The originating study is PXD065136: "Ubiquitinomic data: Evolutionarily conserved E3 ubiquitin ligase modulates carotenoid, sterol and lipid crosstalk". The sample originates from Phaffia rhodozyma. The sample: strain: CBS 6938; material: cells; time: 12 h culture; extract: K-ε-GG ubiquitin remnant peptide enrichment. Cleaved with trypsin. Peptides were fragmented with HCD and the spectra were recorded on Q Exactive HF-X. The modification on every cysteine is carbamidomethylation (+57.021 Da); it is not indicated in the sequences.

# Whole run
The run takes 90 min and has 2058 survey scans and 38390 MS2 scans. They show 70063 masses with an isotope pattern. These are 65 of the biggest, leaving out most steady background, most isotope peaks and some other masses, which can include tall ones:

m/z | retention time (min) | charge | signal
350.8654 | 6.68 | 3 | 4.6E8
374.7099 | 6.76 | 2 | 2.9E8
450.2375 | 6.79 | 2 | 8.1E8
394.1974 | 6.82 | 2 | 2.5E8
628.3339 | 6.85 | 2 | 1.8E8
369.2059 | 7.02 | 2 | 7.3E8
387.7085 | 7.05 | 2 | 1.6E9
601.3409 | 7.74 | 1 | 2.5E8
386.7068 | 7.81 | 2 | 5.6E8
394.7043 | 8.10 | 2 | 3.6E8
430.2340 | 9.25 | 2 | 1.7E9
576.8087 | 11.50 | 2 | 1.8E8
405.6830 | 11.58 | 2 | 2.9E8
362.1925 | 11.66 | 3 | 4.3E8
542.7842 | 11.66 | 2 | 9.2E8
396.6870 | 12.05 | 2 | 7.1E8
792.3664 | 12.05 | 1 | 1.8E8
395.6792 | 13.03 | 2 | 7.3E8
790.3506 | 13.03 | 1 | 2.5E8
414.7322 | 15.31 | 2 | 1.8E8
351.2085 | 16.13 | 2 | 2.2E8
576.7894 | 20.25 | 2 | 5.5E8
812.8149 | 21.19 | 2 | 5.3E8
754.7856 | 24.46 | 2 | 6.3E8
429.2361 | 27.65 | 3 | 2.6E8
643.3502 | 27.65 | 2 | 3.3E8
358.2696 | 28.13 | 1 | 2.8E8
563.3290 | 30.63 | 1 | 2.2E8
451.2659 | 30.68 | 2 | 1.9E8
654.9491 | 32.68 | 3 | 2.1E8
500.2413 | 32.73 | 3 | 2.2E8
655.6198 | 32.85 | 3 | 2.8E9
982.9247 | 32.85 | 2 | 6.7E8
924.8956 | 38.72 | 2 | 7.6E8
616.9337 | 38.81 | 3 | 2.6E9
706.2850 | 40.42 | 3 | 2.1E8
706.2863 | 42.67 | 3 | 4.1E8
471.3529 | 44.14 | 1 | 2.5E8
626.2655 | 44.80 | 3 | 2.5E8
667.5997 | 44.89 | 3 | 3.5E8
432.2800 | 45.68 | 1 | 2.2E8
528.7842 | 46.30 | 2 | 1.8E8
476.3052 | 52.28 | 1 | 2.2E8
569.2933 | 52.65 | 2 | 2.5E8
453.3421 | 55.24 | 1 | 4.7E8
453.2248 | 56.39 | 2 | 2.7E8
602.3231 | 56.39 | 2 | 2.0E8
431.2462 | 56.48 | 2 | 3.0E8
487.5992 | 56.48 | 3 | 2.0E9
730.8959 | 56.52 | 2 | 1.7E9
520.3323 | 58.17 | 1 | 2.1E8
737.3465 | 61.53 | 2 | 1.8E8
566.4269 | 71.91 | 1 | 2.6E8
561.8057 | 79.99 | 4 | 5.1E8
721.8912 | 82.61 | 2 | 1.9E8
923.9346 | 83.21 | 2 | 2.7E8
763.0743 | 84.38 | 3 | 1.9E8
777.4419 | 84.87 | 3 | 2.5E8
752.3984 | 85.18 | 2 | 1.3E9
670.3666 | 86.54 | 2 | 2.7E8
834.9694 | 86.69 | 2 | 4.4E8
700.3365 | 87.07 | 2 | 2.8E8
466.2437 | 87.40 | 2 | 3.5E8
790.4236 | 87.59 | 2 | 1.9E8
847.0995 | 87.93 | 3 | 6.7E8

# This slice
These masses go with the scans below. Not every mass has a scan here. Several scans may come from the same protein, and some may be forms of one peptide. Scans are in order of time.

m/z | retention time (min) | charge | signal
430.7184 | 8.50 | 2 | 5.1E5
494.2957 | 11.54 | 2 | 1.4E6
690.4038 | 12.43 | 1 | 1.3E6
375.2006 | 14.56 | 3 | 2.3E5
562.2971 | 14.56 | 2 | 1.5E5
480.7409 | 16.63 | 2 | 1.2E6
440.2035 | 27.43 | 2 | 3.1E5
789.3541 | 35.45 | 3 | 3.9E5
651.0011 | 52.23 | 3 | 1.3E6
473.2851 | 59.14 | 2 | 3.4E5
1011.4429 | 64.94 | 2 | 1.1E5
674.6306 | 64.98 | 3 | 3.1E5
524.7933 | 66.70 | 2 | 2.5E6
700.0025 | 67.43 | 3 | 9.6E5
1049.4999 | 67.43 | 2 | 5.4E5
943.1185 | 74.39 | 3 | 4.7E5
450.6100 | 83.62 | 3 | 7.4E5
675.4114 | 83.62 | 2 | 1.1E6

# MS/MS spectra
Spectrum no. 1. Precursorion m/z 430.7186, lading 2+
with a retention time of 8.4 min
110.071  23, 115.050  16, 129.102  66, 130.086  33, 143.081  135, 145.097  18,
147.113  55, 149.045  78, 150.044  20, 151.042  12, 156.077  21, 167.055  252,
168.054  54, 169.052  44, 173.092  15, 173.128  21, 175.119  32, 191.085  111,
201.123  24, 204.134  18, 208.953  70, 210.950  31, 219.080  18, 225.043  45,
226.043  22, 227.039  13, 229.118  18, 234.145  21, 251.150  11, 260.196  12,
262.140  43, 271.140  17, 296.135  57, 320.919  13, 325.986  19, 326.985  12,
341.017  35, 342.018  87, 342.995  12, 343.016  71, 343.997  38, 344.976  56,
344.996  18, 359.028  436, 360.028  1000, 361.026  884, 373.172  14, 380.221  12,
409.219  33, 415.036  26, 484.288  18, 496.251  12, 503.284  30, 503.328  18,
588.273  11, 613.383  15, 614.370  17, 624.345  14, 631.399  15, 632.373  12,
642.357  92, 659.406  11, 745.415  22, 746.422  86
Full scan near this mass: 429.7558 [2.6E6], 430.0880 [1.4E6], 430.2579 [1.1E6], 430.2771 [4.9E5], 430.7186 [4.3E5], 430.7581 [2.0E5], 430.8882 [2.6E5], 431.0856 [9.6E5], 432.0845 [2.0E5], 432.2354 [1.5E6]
Sequence: SMGTHISK (very likely)
Protein: Predicted GTPase-activating protein (A0A0F7SN05, Phaffia rhodozyma)
Fragment ions:
110.071,imm H
129.102,y_1-H2O+
130.086,y_1-NH3+
147.113,y_1+
191.085,a_2+
219.080,b_2+
234.145,y_2+
484.288,y_4+
624.345,y_6-H2O+
642.357,y_6+

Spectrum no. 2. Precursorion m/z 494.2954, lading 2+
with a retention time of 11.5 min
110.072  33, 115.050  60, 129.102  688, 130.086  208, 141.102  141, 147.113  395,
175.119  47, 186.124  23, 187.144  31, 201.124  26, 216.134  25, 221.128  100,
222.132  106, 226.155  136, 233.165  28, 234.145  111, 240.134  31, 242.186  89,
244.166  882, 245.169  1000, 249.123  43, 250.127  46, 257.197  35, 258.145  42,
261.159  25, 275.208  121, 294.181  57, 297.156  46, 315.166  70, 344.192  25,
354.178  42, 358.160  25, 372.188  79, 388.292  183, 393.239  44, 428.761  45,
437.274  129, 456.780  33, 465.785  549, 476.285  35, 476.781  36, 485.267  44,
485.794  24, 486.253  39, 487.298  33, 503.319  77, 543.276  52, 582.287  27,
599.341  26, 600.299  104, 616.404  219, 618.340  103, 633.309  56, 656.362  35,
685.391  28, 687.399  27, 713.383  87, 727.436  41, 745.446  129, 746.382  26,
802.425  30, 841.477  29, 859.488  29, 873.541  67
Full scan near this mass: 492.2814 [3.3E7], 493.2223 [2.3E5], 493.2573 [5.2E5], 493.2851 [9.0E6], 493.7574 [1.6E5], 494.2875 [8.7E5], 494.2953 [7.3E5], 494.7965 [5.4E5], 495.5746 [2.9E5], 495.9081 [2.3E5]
Sequence: K(gg)ELDLKK (near certain)
Protein: Uncharacterized protein (A0A0F7SNM2, Phaffia rhodozyma)
Fragment ions:
129.102,y_1-H2O+
130.086,y_1-NH3+
147.113,y_1+
257.197,y_2-H2O+
275.208,y_2+
344.192,a_2+
354.178,b_2-H2O+
358.160,internal-ELD
372.188,b_2+
388.292,y_3+
485.267,b_3+
503.319,y_4+
582.287,b_4-H2O+
600.299,b_4+
616.404,y_5+
685.391,a_5+
713.383,b_5+
727.436,y_6-H2O+
745.446,y_6+
841.477,b_6+

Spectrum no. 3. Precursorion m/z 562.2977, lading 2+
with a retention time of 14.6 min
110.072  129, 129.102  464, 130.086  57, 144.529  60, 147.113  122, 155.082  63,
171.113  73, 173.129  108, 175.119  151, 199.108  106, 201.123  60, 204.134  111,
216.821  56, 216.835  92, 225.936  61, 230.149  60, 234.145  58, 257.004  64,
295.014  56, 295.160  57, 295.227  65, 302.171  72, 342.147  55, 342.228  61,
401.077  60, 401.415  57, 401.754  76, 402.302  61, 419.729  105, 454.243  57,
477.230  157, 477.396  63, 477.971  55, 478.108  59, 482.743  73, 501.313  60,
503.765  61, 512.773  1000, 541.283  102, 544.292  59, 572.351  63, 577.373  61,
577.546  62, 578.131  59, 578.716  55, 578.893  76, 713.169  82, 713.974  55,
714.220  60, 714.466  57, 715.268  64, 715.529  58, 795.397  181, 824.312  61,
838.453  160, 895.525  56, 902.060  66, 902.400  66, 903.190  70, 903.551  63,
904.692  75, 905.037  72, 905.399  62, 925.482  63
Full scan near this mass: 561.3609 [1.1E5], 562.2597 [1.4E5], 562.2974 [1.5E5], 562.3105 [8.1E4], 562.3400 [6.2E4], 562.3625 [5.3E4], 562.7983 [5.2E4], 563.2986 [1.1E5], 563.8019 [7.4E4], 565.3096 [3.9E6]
Sequence: TPSPTVSAAHR (very likely)
Protein: Autophagy-related protein 4 (A0A0F7SE88, Phaffia rhodozyma)
Fragment ions:
110.072,imm H
171.113,a_2+
175.119,y_1+
199.108,b_2+
419.729,y_8++
454.243,y_9-H2O++
541.283,y_5+
838.453,y_8+
925.482,y_9+

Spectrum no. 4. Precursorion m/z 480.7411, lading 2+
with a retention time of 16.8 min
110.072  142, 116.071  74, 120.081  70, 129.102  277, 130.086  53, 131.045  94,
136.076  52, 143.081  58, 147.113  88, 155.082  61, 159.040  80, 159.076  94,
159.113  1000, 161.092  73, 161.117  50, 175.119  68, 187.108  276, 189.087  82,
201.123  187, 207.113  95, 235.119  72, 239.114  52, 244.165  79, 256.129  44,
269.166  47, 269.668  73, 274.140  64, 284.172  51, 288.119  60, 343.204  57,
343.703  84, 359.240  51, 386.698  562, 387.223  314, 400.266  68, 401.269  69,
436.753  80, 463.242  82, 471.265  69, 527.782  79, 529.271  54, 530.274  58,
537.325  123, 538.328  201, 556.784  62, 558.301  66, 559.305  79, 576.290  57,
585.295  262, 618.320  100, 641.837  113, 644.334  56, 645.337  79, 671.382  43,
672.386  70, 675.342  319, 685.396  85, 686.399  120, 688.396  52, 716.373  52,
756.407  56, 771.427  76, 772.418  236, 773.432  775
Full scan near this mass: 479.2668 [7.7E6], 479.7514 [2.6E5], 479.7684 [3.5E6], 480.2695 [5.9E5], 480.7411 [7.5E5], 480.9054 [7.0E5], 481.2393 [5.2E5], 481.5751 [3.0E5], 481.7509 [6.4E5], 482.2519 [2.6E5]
Sequence: STPGGSDLAR (very likely)
Protein: Clathrin light chain (A0A0F7SLQ8, Phaffia rhodozyma)
Fragment ions:
161.092,a_2+
175.119,y_1+
189.087,b_2+
359.240,y_3+
386.698,y_8++
618.320,y_6+
675.342,y_7+

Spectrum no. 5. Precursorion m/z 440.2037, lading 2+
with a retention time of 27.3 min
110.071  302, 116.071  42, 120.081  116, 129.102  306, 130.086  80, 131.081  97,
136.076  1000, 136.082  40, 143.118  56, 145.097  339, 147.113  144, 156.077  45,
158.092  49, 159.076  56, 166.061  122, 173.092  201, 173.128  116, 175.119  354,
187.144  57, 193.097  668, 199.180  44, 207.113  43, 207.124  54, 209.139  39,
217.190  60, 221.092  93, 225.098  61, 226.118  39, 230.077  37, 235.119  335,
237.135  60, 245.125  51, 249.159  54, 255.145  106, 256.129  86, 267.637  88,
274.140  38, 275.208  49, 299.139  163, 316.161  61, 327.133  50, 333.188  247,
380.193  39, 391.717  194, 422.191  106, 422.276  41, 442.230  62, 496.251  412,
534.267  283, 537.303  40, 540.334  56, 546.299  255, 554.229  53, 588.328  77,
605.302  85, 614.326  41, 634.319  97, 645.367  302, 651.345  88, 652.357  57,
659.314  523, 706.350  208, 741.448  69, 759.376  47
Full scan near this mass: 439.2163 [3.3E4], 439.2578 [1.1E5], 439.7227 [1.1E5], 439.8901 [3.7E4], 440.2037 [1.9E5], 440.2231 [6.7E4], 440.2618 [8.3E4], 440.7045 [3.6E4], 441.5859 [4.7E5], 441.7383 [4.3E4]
Sequence: GYYYASR (very likely)
Protein: Conserved oligomeric Golgi complex subunit 7 (A0A0F7SV81, Phaffia rhodozyma)
Fragment ions:
136.076,imm Y
158.092,y_1-NH3+
175.119,y_1+
193.097,a_2+
221.092,b_2+
245.125,y_2-NH3+
316.161,y_3-NH3+
333.188,y_3+
496.251,y_4+
659.314,y_5+

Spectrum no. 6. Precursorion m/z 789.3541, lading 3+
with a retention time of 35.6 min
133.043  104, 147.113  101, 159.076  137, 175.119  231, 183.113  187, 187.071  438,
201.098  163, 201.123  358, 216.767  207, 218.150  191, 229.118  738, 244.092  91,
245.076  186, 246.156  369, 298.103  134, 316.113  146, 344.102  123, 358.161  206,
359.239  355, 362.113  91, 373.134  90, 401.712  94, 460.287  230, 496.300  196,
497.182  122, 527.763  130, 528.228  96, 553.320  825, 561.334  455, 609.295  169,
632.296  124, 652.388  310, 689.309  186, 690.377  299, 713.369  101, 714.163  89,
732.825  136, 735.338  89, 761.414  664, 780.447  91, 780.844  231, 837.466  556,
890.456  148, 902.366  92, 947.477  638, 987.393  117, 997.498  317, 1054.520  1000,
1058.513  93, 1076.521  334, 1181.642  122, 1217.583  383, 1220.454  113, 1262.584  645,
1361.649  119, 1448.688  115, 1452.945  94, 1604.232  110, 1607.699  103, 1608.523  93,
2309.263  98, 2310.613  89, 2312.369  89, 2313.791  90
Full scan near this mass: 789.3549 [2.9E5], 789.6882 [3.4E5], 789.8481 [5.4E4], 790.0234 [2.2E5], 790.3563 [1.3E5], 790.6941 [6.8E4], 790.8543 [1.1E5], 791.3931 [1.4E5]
Sequence: LDESTEDQSVGEEGEAETK(gg)AK (near certain)
Protein: Uncharacterized protein (A0A0F7SJF0, Phaffia rhodozyma)
Fragment ions:
147.113,y_1+
201.123,a_2+
218.150,y_2+
229.118,b_2+
298.103,internal-GEE-H2O
316.113,internal-GEE
358.161,b_3+
373.134,internal-EDQ
460.287,y_3+
528.228,b_5-H2O+
561.334,y_4+
690.377,y_5+
761.414,y_6+
890.456,y_7+
947.477,y_8+
987.393,b_9-H2O+
1058.513,y_9-H2O+
1076.521,y_9+
1262.584,y_11+
1361.649,y_12+
1448.688,y_13+

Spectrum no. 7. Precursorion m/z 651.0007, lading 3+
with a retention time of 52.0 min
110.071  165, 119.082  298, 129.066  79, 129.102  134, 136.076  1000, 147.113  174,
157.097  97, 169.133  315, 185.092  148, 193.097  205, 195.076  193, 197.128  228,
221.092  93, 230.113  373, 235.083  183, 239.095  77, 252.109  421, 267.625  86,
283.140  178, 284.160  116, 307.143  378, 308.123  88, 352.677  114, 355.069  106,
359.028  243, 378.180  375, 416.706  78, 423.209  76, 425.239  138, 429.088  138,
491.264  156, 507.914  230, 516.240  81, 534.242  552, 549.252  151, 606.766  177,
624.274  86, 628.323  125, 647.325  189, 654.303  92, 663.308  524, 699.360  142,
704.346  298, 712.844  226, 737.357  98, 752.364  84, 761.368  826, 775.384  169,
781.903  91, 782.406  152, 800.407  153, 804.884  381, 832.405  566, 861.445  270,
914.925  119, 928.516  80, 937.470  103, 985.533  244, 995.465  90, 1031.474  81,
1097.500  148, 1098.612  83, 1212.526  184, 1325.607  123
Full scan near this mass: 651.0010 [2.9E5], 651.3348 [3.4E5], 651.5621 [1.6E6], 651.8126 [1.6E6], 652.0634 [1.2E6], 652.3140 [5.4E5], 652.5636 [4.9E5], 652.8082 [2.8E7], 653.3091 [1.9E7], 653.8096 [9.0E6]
Sequence: TQSAEAQHLGPLDVSAQAK (very likely)
Protein: Pre-mrna-processing-splicing factor (A0A0F7STH4, Phaffia rhodozyma)
Fragment ions:
110.071,imm H
129.102,y_1-H2O+
147.113,y_1+
230.113,b_2+
782.406,y_15++
861.445,y_17++
928.516,y_9+
985.533,y_10+
1098.612,y_11+

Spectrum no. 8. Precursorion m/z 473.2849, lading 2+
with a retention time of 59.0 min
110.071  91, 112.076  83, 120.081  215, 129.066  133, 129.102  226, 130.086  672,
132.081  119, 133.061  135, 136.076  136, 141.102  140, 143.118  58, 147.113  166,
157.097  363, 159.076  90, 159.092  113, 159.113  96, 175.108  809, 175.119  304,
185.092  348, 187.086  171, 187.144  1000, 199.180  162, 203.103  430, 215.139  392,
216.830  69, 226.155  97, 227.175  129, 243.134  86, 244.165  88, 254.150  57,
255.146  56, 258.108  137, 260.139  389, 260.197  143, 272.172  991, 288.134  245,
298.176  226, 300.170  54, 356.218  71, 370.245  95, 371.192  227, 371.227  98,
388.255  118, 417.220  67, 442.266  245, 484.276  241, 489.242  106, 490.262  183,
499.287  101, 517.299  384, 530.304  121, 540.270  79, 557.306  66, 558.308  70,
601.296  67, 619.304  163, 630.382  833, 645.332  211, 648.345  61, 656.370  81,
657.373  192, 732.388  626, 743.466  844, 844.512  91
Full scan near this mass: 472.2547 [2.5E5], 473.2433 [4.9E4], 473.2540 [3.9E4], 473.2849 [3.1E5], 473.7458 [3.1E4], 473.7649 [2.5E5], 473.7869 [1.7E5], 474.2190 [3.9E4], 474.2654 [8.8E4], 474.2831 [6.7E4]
Sequence: TTLLEQIK (near certain)
Protein: GTP-binding ADP-ribosylation factor-like protein yARL3 (A0A0F7SJ86, Phaffia rhodozyma)
Fragment ions:
129.102,y_1-H2O+
130.086,y_1-NH3+
147.113,y_1+
175.108,a_2+
185.092,b_2-H2O+
203.103,b_2+
260.197,y_2+
298.176,b_3-H2O+
356.218,internal-LLE
370.245,y_3-H2O+
371.192,internal-LEQ
371.227,y_3-NH3+
388.255,y_3+
484.276,internal-LLEQ
499.287,y_4-H2O+
517.299,y_4+
558.308,b_5+
630.382,y_5+
743.466,y_6+
844.512,y_7+

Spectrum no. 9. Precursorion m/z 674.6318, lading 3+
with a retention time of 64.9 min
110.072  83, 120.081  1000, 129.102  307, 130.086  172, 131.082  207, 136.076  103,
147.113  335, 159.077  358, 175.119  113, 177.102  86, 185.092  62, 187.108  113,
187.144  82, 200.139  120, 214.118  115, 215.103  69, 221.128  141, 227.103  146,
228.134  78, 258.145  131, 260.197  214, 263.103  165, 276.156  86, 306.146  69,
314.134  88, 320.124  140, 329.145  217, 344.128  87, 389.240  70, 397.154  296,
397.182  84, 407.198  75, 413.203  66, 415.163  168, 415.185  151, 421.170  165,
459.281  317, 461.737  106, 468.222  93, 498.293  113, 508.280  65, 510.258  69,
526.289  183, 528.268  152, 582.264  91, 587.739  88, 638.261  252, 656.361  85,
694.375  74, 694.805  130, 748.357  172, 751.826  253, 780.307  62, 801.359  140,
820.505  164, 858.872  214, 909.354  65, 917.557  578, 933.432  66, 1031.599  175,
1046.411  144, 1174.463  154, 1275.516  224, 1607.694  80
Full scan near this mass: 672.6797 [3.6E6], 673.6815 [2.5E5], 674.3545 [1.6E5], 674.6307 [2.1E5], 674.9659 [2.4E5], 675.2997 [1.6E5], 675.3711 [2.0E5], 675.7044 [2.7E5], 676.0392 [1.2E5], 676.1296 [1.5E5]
Sequence: TGFDVNITGAHEDEEMEK (near certain)
Protein: Clathrin light chain (A0A0F7SLQ8, Phaffia rhodozyma)
Fragment ions:
110.072,imm H
120.081,imm F
129.102,y_1-H2O+
130.086,y_1-NH3+
131.082,a_2+
147.113,y_1+
159.077,b_2+
187.108,internal-DV-CO
200.139,internal-NI-CO
214.118,internal-VN
215.103,internal-DV
228.134,internal-NI
258.145,y_2-H2O+
263.103,internal-FD
276.156,y_2+
306.146,b_3+
320.124,internal-GFD
329.145,internal-DVN
407.198,y_3+
421.170,b_4+
587.739,y_10++
638.261,y_11++
694.805,y_12++
751.826,y_13++
780.307,y_6+
801.359,y_14++
858.872,y_15++
909.354,y_7+
1046.411,y_8+
1174.463,y_10+
1275.516,y_11+
Probably co-isolated: PESVLPANNANPPVLGHGIK (3+), giving b_2+ 227.103, y_2+ 260.197, b_3+ 314.134, b_4+ 413.203, b_5+ 526.289, b_7+ 694.375, y_8+ 820.505, y_9+ 917.557, y_10+ 1031.599

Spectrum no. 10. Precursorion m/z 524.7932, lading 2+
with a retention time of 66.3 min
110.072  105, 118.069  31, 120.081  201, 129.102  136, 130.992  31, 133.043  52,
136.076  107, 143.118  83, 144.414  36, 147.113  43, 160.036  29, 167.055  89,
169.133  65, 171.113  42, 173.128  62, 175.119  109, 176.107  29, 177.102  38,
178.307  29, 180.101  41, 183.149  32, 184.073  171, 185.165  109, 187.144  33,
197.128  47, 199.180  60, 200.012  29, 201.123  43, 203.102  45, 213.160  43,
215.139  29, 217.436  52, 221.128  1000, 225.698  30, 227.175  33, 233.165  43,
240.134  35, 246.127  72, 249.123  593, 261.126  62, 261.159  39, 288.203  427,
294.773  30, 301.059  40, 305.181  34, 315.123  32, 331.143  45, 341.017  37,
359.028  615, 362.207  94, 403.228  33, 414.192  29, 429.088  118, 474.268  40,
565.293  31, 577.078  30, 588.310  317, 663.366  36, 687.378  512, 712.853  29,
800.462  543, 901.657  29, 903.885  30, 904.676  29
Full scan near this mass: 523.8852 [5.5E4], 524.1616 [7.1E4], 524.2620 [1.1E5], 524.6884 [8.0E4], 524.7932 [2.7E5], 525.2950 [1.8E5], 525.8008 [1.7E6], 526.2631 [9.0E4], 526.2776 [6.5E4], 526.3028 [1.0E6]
Sequence: TFIVNADLR (near certain)
Protein: Pre-mrna-processing-splicing factor (A0A0F7STH4, Phaffia rhodozyma)
Fragment ions:
120.081,imm F
175.119,y_1+
185.165,internal-IV-CO
213.160,internal-IV
221.128,a_2+
233.165,internal-FI-CO
249.123,b_2+
261.159,internal-FI
288.203,y_2+
362.207,b_3+
403.228,y_3+
474.268,y_4+
588.310,y_5+
687.378,y_6+
800.462,y_7+

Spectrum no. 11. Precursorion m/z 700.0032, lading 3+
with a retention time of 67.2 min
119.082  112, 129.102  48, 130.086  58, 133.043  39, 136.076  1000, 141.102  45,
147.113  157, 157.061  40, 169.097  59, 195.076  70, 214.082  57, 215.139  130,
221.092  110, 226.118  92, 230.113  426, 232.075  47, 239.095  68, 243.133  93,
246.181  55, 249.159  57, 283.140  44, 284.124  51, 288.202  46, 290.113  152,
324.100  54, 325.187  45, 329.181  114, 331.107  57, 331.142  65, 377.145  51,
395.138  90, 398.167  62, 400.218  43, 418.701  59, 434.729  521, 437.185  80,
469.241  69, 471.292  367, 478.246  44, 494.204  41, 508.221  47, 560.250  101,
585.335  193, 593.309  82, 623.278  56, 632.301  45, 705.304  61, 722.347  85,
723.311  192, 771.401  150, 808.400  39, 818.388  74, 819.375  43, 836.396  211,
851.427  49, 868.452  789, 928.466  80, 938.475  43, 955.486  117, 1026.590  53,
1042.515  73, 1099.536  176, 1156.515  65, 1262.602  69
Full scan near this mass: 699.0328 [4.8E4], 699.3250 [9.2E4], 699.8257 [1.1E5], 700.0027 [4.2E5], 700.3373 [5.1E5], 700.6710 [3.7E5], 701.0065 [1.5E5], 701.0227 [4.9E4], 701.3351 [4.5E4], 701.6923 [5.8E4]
Sequence: TQVACYLYGSSPADNPQVK (near certain)
Protein: Pre-mrna-processing-splicing factor (A0A0F7STH4, Phaffia rhodozyma)
Fragment ions:
129.102,y_1-H2O+
130.086,y_1-NH3+
133.043,imm C(cam)
136.076,imm Y
141.102,internal-PA-CO
147.113,y_1+
169.097,internal-PA
221.092,internal-YG
226.118,internal-PQ
230.113,b_2+
232.075,internal-AC
246.181,y_2+
284.124,internal-PAD
324.100,internal-CY
325.187,internal-PQV
329.181,b_3+
331.142,internal-VAC
395.138,internal-ACY
398.167,internal-PADN
400.218,b_4+
434.729,y_8++
437.185,internal-CYL
469.241,y_9-H2O++
471.292,y_4+
478.246,y_9++
494.204,internal-VACY
508.221,internal-ACYL
560.250,b_5+
585.335,y_5+
623.278,internal-PADNPQ
705.304,b_6-H2O+
723.311,b_6+
771.401,y_7+
808.400,a_7+
818.388,b_7-H2O+
819.375,b_7-NH3+
836.396,b_7+
851.427,y_8-NH3+
868.452,y_8+
955.486,y_9+
1042.515,y_10+
1099.536,y_11+
1262.602,y_12+

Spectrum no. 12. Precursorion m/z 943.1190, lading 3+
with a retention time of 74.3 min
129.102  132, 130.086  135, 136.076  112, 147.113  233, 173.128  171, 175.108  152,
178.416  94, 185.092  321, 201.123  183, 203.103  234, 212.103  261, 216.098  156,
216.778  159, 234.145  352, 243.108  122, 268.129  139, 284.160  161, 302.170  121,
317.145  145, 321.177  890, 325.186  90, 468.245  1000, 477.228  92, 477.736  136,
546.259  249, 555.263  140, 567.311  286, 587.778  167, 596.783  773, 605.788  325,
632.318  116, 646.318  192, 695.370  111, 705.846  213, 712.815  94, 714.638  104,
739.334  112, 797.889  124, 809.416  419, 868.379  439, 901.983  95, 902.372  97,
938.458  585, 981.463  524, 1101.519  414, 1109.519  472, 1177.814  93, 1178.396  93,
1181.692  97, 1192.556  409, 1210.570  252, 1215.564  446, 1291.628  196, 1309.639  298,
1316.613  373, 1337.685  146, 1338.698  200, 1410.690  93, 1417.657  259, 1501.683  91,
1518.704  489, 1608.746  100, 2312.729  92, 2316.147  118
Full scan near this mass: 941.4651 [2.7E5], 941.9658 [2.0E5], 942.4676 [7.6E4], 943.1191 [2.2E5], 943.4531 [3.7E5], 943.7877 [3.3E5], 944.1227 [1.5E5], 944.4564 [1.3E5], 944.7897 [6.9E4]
Sequence: TTNIHGDEIQTVTTTNYENQVFSSK (near certain)
Protein: Pre-mrna-processing-splicing factor (A0A0F7STH4, Phaffia rhodozyma)
Fragment ions:
129.102,y_1-H2O+
130.086,y_1-NH3+
136.076,imm Y
147.113,y_1+
173.128,internal-TV-CO
175.108,a_2+
185.092,b_2-H2O+
201.123,internal-TV
203.103,b_2+
216.098,internal-TN
234.145,y_2+
243.108,internal-NQ
284.160,y_5++
302.170,internal-TVT
317.145,b_3+
321.177,y_3+
468.245,y_4+
546.259,b_10-H2O++
555.263,b_10++
567.311,y_5+
596.783,b_11-H2O++
605.788,b_11++
646.318,b_12-H2O++
695.370,y_6+
705.846,b_13++
739.334,b_7+
797.889,b_15-H2O++
809.416,y_7+
868.379,b_8+
938.458,y_8+
981.463,b_9+
1101.519,y_9+
1109.519,b_10+
1192.556,b_11-H2O+
1210.570,b_11+
1215.564,y_10+
1291.628,b_12-H2O+
1309.639,b_12+
1316.613,y_11+
1410.690,b_13+
1417.657,y_12+
1501.683,y_13-NH3+
1518.704,y_13+

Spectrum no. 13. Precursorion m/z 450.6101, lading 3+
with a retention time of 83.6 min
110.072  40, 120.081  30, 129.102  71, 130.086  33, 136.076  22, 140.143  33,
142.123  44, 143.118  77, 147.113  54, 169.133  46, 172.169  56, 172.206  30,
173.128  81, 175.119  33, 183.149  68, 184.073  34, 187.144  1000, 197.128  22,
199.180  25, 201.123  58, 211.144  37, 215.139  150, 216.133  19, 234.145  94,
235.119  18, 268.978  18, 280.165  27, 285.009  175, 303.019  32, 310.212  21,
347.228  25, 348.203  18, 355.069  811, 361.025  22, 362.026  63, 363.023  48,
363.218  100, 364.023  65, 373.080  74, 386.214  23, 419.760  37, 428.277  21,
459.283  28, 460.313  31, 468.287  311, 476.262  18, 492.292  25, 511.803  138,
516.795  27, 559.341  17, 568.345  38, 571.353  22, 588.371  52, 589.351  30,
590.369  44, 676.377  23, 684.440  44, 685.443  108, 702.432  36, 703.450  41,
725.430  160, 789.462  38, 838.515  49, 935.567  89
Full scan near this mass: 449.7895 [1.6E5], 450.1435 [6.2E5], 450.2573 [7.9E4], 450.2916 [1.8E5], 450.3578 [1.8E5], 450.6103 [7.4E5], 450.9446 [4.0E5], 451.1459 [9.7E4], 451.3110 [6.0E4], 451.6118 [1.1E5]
Sequence: TILSPLHQLLSK (near certain)
Protein: Conserved oligomeric Golgi complex subunit 7 (A0A0F7SV81, Phaffia rhodozyma)
Fragment ions:
110.072,imm H
129.102,y_1-H2O+
130.086,y_1-NH3+
147.113,y_1+
173.128,internal-LS-CO
183.149,internal-PL-CO
187.144,a_2+
197.128,b_2-H2O+
201.123,internal-LS
211.144,internal-PL
215.139,b_2+
216.133,y_2-H2O+
234.145,y_2+
310.212,b_3-H2O+
347.228,y_3+
348.203,internal-PLH
363.218,y_6++
419.760,y_7++
459.283,y_8-H2O++
460.313,y_4+
468.287,y_8++
476.262,internal-PLHQ
492.292,internal-LHQL
511.803,y_9++
559.341,y_10-H2O++
568.345,y_10++
588.371,y_5+
702.432,internal-PLHQLL
725.430,y_6+
838.515,y_7+
935.567,y_8+

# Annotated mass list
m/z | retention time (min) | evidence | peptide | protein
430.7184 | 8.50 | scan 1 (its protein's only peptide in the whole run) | SMGTHISK | Predicted GTPase-activating protein (A0A0F7SN05) (rests on one peptide)
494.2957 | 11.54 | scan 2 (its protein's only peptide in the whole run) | K(gg)ELDLKK | Uncharacterized protein (A0A0F7SNM2) (rests on one peptide)
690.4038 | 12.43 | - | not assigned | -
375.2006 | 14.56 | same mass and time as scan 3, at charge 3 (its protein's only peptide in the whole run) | TPSPTVSAAHR | Autophagy-related protein 4 (A0A0F7SE88) (rests on one peptide)
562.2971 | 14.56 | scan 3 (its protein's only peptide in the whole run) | TPSPTVSAAHR | Autophagy-related protein 4 (A0A0F7SE88) (rests on one peptide)
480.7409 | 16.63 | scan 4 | STPGGSDLAR | Clathrin light chain (A0A0F7SLQ8)
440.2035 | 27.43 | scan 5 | GYYYASR | Conserved oligomeric Golgi complex subunit 7 (A0A0F7SV81)
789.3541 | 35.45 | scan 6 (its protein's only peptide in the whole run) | LDESTEDQSVGEEGEAETK(gg)AK | Uncharacterized protein (A0A0F7SJF0) (rests on one peptide)
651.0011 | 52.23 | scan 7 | TQSAEAQHLGPLDVSAQAK | Pre-mrna-processing-splicing factor (A0A0F7STH4)
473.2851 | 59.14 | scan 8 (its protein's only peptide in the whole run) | TTLLEQIK | GTP-binding ADP-ribosylation factor-like protein yARL3 (A0A0F7SJ86) (rests on one peptide)
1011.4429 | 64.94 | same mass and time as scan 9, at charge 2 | TGFDVNITGAHEDEEMEK | Clathrin light chain (A0A0F7SLQ8)
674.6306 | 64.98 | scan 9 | TGFDVNITGAHEDEEMEK | Clathrin light chain (A0A0F7SLQ8)
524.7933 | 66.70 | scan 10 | TFIVNADLR | Pre-mrna-processing-splicing factor (A0A0F7STH4)
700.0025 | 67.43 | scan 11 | TQVACYLYGSSPADNPQVK | Pre-mrna-processing-splicing factor (A0A0F7STH4)
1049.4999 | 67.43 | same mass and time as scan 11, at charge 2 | TQVACYLYGSSPADNPQVK | Pre-mrna-processing-splicing factor (A0A0F7STH4)
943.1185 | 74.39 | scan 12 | TTNIHGDEIQTVTTTNYENQVFSSK | Pre-mrna-processing-splicing factor (A0A0F7STH4)
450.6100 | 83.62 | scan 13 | TILSPLHQLLSK | Conserved oligomeric Golgi complex subunit 7 (A0A0F7SV81)
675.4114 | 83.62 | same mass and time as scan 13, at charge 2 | TILSPLHQLLSK | Conserved oligomeric Golgi complex subunit 7 (A0A0F7SV81)

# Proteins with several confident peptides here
- Scans 4 and 9: 2 peptides of Clathrin light chain (A0A0F7SLQ8, Phaffia rhodozyma). These scans cover residues 118-135 and 292-301 of its 322 residues.
- Scans 5 and 13: 2 peptides of Conserved oligomeric Golgi complex subunit 7 (A0A0F7SV81, Phaffia rhodozyma). These scans cover residues 319-325 and 884-895 of its 1177 residues.
- Scans 7, 10, 11 and 12: 4 peptides of Pre-mrna-processing-splicing factor (A0A0F7STH4, Phaffia rhodozyma). These scans cover residues 2077-2101, 2146-2173 and 2214-2232 of its 2367 residues.